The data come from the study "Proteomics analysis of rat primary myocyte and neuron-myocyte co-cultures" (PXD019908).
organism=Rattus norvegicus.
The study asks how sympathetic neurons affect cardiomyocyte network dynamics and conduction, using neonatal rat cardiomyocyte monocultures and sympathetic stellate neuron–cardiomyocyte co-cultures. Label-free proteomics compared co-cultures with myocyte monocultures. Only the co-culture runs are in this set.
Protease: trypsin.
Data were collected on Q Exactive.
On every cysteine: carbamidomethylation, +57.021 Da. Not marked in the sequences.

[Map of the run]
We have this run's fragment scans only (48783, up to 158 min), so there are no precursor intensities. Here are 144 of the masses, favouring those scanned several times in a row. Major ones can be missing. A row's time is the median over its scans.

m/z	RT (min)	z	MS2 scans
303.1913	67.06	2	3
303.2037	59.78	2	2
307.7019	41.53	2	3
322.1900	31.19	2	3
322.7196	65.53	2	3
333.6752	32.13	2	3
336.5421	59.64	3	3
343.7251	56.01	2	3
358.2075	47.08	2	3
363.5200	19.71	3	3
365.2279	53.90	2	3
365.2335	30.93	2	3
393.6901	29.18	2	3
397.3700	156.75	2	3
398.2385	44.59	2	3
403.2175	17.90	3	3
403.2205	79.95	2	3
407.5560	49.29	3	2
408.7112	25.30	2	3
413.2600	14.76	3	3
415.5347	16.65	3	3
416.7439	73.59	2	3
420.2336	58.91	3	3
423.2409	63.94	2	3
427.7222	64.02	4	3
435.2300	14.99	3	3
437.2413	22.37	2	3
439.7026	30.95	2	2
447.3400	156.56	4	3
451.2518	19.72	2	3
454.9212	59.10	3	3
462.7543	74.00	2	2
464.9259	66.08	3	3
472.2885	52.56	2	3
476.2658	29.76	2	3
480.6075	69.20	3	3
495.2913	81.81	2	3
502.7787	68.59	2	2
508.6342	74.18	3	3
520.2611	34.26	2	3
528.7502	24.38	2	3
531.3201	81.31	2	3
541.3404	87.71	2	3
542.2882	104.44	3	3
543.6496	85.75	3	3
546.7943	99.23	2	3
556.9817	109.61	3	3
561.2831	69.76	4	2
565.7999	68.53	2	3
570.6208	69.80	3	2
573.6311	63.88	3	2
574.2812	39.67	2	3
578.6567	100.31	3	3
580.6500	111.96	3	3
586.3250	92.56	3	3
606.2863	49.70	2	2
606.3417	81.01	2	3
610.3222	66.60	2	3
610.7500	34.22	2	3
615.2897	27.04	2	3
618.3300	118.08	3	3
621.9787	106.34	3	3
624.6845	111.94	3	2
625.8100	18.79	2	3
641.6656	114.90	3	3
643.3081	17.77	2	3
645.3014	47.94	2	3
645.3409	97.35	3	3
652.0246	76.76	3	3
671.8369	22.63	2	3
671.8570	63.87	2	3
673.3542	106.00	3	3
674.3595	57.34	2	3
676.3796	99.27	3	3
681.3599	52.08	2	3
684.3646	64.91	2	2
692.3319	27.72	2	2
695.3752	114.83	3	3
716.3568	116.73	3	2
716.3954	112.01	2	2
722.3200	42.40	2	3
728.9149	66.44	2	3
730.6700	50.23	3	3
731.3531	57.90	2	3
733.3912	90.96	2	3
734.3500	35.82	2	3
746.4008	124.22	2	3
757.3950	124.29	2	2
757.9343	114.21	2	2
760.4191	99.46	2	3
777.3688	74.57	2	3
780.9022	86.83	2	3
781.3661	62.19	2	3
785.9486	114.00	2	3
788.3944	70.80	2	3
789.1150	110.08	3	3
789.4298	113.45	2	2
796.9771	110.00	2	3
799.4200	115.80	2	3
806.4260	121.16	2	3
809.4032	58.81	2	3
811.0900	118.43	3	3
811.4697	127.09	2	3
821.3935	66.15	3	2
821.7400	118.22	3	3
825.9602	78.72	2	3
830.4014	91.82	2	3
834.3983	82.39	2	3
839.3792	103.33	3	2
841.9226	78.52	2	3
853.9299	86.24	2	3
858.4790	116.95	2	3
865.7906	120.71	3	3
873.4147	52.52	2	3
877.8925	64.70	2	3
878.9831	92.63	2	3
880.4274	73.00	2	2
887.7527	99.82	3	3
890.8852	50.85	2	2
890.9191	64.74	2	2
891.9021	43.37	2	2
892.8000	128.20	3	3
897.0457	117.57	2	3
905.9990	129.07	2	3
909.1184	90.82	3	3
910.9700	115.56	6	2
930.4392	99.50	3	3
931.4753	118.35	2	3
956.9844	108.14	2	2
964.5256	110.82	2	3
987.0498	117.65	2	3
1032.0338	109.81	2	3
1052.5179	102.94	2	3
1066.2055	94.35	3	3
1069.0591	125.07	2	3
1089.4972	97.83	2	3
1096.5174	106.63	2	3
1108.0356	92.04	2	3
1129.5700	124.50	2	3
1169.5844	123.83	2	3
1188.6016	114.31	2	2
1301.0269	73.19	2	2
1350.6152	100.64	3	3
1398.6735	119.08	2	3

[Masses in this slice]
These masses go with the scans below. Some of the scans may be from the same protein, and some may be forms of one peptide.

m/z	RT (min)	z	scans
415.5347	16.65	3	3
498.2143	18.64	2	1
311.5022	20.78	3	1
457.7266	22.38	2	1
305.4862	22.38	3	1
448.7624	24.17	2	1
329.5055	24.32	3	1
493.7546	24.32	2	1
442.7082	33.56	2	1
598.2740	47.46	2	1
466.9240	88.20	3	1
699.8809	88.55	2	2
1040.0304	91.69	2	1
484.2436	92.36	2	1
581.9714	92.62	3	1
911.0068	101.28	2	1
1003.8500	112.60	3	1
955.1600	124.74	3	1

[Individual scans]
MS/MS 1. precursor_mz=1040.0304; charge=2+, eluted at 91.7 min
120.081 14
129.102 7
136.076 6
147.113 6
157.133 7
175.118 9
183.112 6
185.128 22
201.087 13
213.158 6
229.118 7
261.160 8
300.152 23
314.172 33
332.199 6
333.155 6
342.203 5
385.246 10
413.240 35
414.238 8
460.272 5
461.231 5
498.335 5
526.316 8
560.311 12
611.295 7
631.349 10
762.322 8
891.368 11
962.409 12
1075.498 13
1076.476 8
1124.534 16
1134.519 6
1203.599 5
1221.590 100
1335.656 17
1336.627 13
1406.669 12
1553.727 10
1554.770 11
Candidates:
1) IAEVLFANPPSSTYEEALK	near certain, 99%
Source protein: Regulator of microtubule dynamics protein 1 (Rmdn1, Q4G069)
Fragment assignments:
147.113  y1 +K
460.272  y4 +EAL
1124.534  y10
1221.590  y11 +P
611.295  y11^2
1335.656  y12 +N
1406.669  y13 +A
1553.727  y14 +F
185.128  b2 +IA
314.172  b3 +E
413.240  b4 +V
526.316  b5 +L
129.102  y1-H2O
1203.599  y11-H2O
157.133  a2
201.087  int. AE
213.158  int. VL
229.118  int. EV
261.160  int. LF
300.152  int. AEV
333.155  int. FAN
120.081  immonium F
136.076  immonium Y

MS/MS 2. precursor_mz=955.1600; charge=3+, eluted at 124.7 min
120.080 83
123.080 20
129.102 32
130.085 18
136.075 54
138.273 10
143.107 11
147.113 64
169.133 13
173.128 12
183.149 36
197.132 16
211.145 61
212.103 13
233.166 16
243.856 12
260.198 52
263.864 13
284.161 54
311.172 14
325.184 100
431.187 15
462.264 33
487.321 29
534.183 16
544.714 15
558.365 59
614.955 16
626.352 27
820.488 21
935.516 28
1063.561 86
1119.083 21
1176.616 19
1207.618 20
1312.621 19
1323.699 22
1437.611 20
Candidates:
1) ISTPLNP[+15.9949]GSPVSNQMFIQDYVANLLK with an M+1 precursor	toss-up, 45%
2) ISTPLNPGSPVSNQM[+15.9949]FIQDYVANLLK with an M+1 precursor	long shot, 35%
Too few site-determining ions to place the modification firmly.
Source protein: Exportin-1 (Xpo1, Q80U96)
Fragment assignments for the first candidate:
147.113  y1 +K
260.198  y2 +L
487.321  y4 +NL
558.365  y5 +A
820.488  y7 +YV
935.516  y8 +D
1063.561  y9 +Q
1119.083  y20^2
626.352  b6
129.102  y1-H2O
130.085  y1-NH3
284.161  b3-H2O
173.128  a2
183.149  int. PL-CO
211.145  int. PL
325.184  int. PLN
120.080  immonium F
136.075  immonium Y

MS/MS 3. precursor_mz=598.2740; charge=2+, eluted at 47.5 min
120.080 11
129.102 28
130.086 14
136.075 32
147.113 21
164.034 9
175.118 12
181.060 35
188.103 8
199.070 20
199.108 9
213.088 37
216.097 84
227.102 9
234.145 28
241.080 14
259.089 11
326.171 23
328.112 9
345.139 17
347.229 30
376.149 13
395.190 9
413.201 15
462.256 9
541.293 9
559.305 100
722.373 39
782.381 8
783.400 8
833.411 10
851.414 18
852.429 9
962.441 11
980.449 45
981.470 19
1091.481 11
Candidates:
1) SQEEYPDLSK	near certain, 99%
Source protein: a variant or close relative of Creatine kinase M-type (Ckm, P00564)
Fragment assignments:
147.113  y1 +K
234.145  y2 +S
347.229  y3 +L
462.256  y4 +D
559.305  y5 +P
722.373  y6 +Y
851.414  y7 +E
980.449  y8 +E
216.097  b2 +SQ
345.139  b3 +E
129.102  y1-H2O
130.086  y1-NH3
541.293  y5-H2O
833.411  y7-H2O
962.441  y8-H2O
1091.481  y9-NH3
199.070  b2-NH3
328.112  b3-NH3
188.103  a2
213.088  int. PD
326.171  int. PDL
376.149  int. YPD
413.201  int. PDLS
136.075  immonium Y

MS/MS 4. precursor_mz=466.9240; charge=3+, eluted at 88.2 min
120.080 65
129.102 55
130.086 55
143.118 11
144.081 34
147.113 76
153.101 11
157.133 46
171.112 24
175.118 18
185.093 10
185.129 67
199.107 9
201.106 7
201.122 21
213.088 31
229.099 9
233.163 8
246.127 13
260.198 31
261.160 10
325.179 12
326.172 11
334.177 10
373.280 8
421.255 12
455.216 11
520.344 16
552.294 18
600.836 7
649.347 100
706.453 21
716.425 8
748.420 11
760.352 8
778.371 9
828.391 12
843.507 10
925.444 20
Candidates:
1) TPDLEHSVFLLK	near certain, 99%
Source protein: MICOS complex subunit (Apool, A6IV95)
Fragment assignments:
147.113  y1 +K
260.198  y2 +L
373.280  y3 +L
520.344  y4 +F
706.453  y6 +SV
843.507  y7 +H
600.836  y10^2 +DLE
199.107  b2 +TP
129.102  y1-H2O
130.086  y1-NH3
171.112  a2
326.172  int. PDL
334.177  int. SVF
455.216  int. PDLE
120.080  immonium F

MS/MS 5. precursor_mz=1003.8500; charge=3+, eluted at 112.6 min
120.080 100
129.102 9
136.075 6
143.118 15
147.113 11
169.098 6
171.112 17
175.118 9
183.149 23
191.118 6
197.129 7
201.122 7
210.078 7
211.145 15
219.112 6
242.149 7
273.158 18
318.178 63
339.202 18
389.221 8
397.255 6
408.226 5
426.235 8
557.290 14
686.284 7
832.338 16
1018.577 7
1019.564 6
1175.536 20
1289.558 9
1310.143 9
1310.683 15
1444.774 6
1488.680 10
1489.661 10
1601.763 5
Candidates:
1) GLFAPLQSIQTLHLAQNPFVCDCHLK with an M+2 precursor	very likely, 90%
Source protein: Slit homolog 3 protein (Slit3, O88280)
Fragment assignments:
147.113  y1 +K
397.255  y3 +HL
557.290  y4 +C
832.338  y6 +CD
1175.536  y9 +PFV
1289.558  y10 +N
1488.680  y12 +AQ
1601.763  y13 +L
1310.143  y22^2
171.112  b2 +GL
318.178  b3 +F
389.221  b4 +A
129.102  y1-H2O
143.118  a2
169.098  int. AP
183.149  int. PL-CO
191.118  int. FA-CO
201.122  int. SI
211.145  int. PL
219.112  int. FA
242.149  int. LQ
339.202  int. PLQ
426.235  int. PLQS
120.080  immonium F

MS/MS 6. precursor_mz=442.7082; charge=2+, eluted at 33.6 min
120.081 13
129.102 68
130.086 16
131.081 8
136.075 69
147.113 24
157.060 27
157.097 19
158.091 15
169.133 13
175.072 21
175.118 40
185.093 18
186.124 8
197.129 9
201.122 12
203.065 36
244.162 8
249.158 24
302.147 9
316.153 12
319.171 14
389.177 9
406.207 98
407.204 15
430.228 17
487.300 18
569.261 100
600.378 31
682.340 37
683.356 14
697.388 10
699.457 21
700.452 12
Candidates:
1) SDLYSSGR	near certain, 99%
Source protein: RNA-binding motif protein, X chromosome (Rbmx, Q4V898) (or a close relative)
Fragment assignments:
175.118  y1 +R
319.171  y3 +SG
406.207  y4 +S
569.261  y5 +Y
682.340  y6 +L
203.065  b2 +SD
316.153  b3 +L
158.091  y1-NH3
302.147  y3-NH3
389.177  y4-NH3
175.072  a2
136.075  immonium Y

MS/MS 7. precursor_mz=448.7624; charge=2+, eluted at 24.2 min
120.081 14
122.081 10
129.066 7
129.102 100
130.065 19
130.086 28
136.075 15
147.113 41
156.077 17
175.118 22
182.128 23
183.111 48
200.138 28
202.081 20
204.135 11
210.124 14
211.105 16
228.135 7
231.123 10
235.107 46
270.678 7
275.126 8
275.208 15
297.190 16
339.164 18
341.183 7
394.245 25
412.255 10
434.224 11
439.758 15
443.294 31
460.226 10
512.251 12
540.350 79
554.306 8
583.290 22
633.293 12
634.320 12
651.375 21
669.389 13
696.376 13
Candidates:
1) QVEPPAKK	near certain, 98%
Source protein: Elongation factor 1-delta (Eef1d, Q68FR9)
Fragment assignments:
147.113  y1 +K
275.208  y2 +K
443.294  y4 +PA
540.350  y5 +P
270.678  y5^2
669.389  y6 +E
228.135  b2 +QV
129.102  y1-H2O
130.086  y1-NH3
651.375  y6-H2O
210.124  b2-H2O
211.105  b2-NH3
339.164  b3-H2O
200.138  a2
439.758  p-H2O^2
297.190  int. PAK
394.245  int. PPAK

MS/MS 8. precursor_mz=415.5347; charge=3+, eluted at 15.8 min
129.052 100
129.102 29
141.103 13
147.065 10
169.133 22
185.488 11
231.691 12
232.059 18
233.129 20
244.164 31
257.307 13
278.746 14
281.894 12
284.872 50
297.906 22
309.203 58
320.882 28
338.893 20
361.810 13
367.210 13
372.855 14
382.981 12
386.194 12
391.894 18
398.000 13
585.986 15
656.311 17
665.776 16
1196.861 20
Candidates:
1) KNSDDAPWSPK	toss-up, 45%
Source protein: Histone lysine demethylase PHF8 (Phf8, D4AD31), if the peptide is right
Fragment assignments:
244.164  y2 +PK
129.102  y1-H2O

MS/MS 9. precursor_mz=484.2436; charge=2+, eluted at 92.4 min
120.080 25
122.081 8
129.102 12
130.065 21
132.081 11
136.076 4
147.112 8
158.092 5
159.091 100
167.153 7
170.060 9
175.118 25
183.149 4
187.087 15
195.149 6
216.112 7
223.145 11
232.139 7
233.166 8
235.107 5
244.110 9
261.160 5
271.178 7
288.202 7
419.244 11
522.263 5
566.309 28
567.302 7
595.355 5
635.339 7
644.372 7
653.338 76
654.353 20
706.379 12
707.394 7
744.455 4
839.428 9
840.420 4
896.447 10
Candidates:
1) AGWSFMLR	near certain, 99%
Source protein: Stonin-1 (Ston1, F1MAC6)
Fragment assignments:
175.118  y1 +R
288.202  y2 +L
419.244  y3 +M
566.309  y4 +F
653.338  y5 +S
839.428  y6 +W
896.447  y7 +G
158.092  y1-NH3
271.178  y2-NH3
635.339  y5-H2O
216.112  int. GW-CO
235.107  int. SF
244.110  int. GW
120.080  immonium F
159.091  immonium W

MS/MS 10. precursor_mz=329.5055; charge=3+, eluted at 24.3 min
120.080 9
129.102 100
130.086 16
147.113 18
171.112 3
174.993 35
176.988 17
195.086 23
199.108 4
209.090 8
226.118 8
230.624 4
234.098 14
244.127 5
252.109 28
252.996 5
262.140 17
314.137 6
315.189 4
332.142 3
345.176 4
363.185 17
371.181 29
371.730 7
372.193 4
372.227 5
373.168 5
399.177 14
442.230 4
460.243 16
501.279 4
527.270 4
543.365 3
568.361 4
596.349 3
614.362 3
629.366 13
Candidates:
1) HGGFKPTDK	near certain, 99%
Source protein: a variant or close relative of Creatine kinase M-type (Ckm, P00564)
Fragment assignments:
147.113  y1 +K
262.140  y2 +D
363.185  y3 +T
460.243  y4 +P
230.624  y4^2
195.086  b2 +HG
252.109  b3 +G
399.177  b4 +F
527.270  b5 +K
129.102  y1-H2O
130.086  y1-NH3
244.127  y2-H2O
345.176  y3-H2O
442.230  y4-H2O
234.098  b3-H2O
371.181  a4
171.112  int. PT-CO
199.108  int. PT
314.137  int. PTD
120.080  immonium F

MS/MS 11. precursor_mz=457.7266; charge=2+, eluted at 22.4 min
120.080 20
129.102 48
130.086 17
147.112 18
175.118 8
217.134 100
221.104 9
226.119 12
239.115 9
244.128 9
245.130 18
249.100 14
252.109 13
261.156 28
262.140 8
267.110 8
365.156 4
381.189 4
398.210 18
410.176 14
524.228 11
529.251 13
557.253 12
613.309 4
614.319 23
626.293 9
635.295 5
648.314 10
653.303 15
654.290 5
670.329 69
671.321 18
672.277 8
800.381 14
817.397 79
Candidates:
1) PFGNTHNK	near certain, 99%
Source protein: Creatine kinase M-type (Ckm, P00564)
Fragment assignments:
147.112  y1 +K
261.156  y2 +N
398.210  y3 +H
613.309  y5 +NT
670.329  y6 +G
817.397  y7 +F
245.130  b2 +PF
654.290  b6
129.102  y1-H2O
130.086  y1-NH3
244.128  y2-NH3
381.189  y3-NH3
653.303  y6-NH3
800.381  y7-NH3
217.134  a2
221.104  int. TH-H2O
239.115  int. TH
252.109  int. HN
410.176  int. GNTH
120.080  immonium F

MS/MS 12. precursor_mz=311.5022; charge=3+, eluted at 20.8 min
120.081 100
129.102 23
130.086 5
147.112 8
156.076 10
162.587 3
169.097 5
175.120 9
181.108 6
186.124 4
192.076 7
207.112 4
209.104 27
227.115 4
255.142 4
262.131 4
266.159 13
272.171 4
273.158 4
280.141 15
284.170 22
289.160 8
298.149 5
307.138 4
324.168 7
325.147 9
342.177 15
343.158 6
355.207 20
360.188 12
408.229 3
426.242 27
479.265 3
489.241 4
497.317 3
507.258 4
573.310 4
Candidates:
1) KGSSFAAHK	near certain, 99%
Source protein: Regulator of microtubule dynamics protein 1 (Rmdn1, Q4G069)
Fragment assignments:
147.112  y1 +K
284.170  y2 +H
355.207  y3 +A
426.242  y4 +A
573.310  y5 +F
186.124  b2 +KG
273.158  b3 +S
360.188  b4 +S
507.258  b5 +F
129.102  y1-H2O
130.086  y1-NH3
266.159  y2-H2O
169.097  b2-NH3
255.142  b3-H2O
342.177  b4-H2O
343.158  b4-NH3
489.241  b5-H2O
181.108  int. AH-CO
209.104  int. AH
280.141  int. AAH
120.081  immonium F

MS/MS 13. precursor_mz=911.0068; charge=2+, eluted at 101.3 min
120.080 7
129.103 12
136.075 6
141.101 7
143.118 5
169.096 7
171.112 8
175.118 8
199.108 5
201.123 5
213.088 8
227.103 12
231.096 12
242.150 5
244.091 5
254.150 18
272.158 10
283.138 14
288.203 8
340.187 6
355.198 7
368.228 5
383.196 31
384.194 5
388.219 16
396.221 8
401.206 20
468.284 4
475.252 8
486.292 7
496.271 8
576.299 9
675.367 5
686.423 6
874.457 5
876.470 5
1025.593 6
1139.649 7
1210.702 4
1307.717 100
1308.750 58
Candidates:
1) GLTEIPANLPEGIVEIR	near certain, 99%
Source protein: Slit homolog 3 protein (Slit3, O88280)
Fragment assignments:
175.118  y1 +R
288.203  y2 +I
686.423  y6
1025.593  y9 +LPE
1139.649  y10 +N
1210.702  y11 +A
1307.717  y12 +P
171.112  b2 +GL
272.158  b3 +T
401.206  b4 +E
254.150  b3-H2O
383.196  b4-H2O
496.271  b5-H2O
143.118  a2
141.101  int. PA-CO
169.096  int. PA
199.108  int. PE-CO
213.088  int. TE-H2O
227.103  int. PE
231.096  int. TE
283.138  int. PAN
340.187  int. EIP
396.221  int. IPAN

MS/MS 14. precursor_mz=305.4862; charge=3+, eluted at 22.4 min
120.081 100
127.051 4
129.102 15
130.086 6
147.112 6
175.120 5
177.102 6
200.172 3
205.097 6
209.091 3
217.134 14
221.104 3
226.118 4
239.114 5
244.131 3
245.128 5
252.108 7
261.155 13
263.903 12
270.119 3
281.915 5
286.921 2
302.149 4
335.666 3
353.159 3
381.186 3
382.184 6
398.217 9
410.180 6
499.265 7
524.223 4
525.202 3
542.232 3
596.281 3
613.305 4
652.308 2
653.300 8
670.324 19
The same neutral mass as scan 11, in a different charge state and at about the same time. Shared peaks include that scan's b2, y1, y2, y3, y5 and y6.
Candidates:
1) PFGNTHNK	near certain, 99%
Source protein: Creatine kinase M-type (Ckm, P00564)
Fragment assignments:
147.112  y1 +K
261.155  y2 +N
398.217  y3 +H
499.265  y4 +T
613.305  y5 +N
670.324  y6 +G
335.666  y6^2
245.128  b2 +PF
302.149  b3 +G
129.102  y1-H2O
130.086  y1-NH3
244.131  y2-NH3
381.186  y3-NH3
596.281  y5-NH3
653.300  y6-NH3
217.134  a2
177.102  int. FG-CO
205.097  int. FG
221.104  int. TH-H2O
239.114  int. TH
252.108  int. HN
353.159  int. NTH
410.180  int. GNTH
120.081  immonium F

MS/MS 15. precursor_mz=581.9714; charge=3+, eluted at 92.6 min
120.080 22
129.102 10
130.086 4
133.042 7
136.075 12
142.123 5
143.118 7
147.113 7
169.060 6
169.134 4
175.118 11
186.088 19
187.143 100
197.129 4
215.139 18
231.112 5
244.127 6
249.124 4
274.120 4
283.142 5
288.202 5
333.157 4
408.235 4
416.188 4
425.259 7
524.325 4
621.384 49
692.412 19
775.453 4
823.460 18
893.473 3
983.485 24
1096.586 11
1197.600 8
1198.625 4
Candidates:
1) TIGQFTLCMAPVHLR	near certain, 99%
Source protein: Slit homolog 3 protein (Slit3, O88280)
Fragment assignments:
175.118  y1 +R
288.202  y2 +L
425.259  y3 +H
524.325  y4 +V
621.384  y5 +P
692.412  y6 +A
823.460  y7 +M
983.485  y8 +C
1096.586  y9 +L
1197.600  y10 +T
215.139  b2 +TI
408.235  y3-NH3
197.129  b2-H2O
187.143  a2
186.088  int. GQ
231.112  int. FT-H2O
249.124  int. FT
274.120  int. LC
333.157  int. GQF
120.080  immonium F
133.042  immonium C(cam)

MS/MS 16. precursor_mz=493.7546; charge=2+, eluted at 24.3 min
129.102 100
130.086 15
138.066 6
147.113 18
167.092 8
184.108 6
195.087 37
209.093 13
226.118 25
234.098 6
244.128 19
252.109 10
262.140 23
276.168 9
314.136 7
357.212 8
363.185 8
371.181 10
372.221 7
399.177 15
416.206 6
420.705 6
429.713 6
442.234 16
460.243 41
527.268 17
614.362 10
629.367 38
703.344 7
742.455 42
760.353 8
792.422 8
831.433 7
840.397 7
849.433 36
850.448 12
The same neutral mass as scan 10, in a different charge state and at about the same time. Shared peaks include scan 10's b2, b3, b4, b5, y1, y2, y3 and y4.
Candidates:
1) HGGFKPTDK	near certain, 99%
Source protein: a variant or close relative of Creatine kinase M-type (Ckm, P00564)
Fragment assignments:
147.113  y1 +K
262.140  y2 +D
363.185  y3 +T
460.243  y4 +P
792.422  y7 +GFK
849.433  y8 +G
195.087  b2 +HG
252.109  b3 +G
399.177  b4 +F
527.268  b5 +K
840.397  b8 +PTD
420.705  b8^2
129.102  y1-H2O
130.086  y1-NH3
244.128  y2-H2O
442.234  y4-H2O
831.433  y8-H2O
234.098  b3-H2O
167.092  a2
371.181  a4
276.168  int. FK
314.136  int. PTD
Probably co-isolated: DKITRPGAK [z=2] - b3 357.212, y4 372.221, b5 614.362, y7 742.455

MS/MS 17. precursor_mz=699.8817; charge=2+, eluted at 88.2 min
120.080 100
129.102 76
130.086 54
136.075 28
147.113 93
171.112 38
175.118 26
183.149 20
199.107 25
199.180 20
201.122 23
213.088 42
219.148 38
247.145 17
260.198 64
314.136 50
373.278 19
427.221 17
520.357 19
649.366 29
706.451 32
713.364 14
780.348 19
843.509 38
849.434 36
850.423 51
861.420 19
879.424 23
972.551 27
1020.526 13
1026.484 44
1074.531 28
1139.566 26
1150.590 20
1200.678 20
The same neutral mass as scan 4, at another charge and at about the same time. Recurring here: scan 4's b2, y1, y2, y3, y4, y6 and y7.
Candidates:
1) TPDLEHSVFLLK	near certain, 99%
Source protein: MICOS complex subunit (Apool, A6IV95)
Fragment assignments:
147.113  y1 +K
260.198  y2 +L
373.278  y3 +L
520.357  y4 +F
706.451  y6 +SV
843.509  y7 +H
972.551  y8 +E
1200.678  y10 +DL
649.366  y11^2 +P
199.107  b2 +TP
314.136  b3 +D
427.221  b4 +L
780.348  b7 +EHS
879.424  b8 +V
1026.484  b9 +F
1139.566  b10 +L
129.102  y1-H2O
130.086  y1-NH3
861.420  b8-H2O
171.112  a2
213.088  int. PD
219.148  int. VF-CO
247.145  int. VF
120.080  immonium F

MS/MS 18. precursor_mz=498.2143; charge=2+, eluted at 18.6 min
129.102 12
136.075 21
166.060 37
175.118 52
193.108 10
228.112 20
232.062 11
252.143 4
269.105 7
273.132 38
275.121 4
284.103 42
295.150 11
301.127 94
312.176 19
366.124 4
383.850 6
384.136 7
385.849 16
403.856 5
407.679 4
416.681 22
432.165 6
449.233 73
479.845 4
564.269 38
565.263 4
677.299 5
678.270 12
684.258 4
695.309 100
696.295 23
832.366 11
Candidates:
1) YHMDHHR	near certain, 99%
Source protein: Sphingolipid delta(4)-desaturase DES1 (Degs1, Q5XIF5)
Fragment assignments:
175.118  y1 +R
312.176  y2 +H
449.233  y3 +H
564.269  y4 +D
695.309  y5 +M
832.366  y6 +H
416.681  y6^2
301.127  b2 +YH
432.165  b3 +M
684.258  b5 +DH
295.150  y2-NH3
677.299  y5-H2O
678.270  y5-NH3
407.679  y6-H2O^2
273.132  a2
269.105  int. HM
275.121  int. HH
136.075  immonium Y

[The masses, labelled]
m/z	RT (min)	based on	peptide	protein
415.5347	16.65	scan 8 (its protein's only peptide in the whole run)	KNSDDAPWSPK (only a guess)	Phf8, if the peptide is right (rests on one peptide)
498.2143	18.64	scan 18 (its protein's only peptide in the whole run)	YHMDHHR	Degs1 (rests on one peptide)
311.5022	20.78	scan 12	KGSSFAAHK	Rmdn1
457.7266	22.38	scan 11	PFGNTHNK	Ckm
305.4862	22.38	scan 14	PFGNTHNK	Ckm
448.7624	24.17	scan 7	QVEPPAKK	Eef1d
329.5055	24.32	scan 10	HGGFKPTDK	a variant or close relative of Ckm
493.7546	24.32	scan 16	HGGFKPTDK	a variant or close relative of Ckm
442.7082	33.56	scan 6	SDLYSSGR	Rbmx (or a close relative)
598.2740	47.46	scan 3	SQEEYPDLSK	a variant or close relative of Ckm
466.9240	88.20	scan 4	TPDLEHSVFLLK	Apool
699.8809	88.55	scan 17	TPDLEHSVFLLK	Apool
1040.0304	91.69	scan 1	IAEVLFANPPSSTYEEALK	Rmdn1
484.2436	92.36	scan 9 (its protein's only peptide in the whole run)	AGWSFMLR	Ston1 (rests on one peptide)
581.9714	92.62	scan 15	TIGQFTLCMAPVHLR	Slit3
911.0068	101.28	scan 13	GLTEIPANLPEGIVEIR	Slit3
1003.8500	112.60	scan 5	GLFAPLQSIQTLHLAQNPFVCDCHLK with an M+2 precursor	Slit3
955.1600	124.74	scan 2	ISTPLNP[+15.9949]GSPVSNQMFIQDYVANLLK with an M+1 precursor (site uncertain)	Xpo1

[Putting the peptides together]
- Scans 1 and 12: 2 peptides of Regulator of microtubule dynamics protein 1 (Rmdn1, Q4G069). These scans cover residues 157-165 and 228-246 of its 310 residues.
- Scans 3, 10, 11, 14 and 16: 3 peptides of Creatine kinase M-type (Ckm, P00564) or of its close relatives.
- Scans 5, 13 and 15: 3 peptides of Slit homolog 3 protein (Slit3, O88280). These scans cover residues 235-249, 297-313 and 421-446 of its 1523 residues.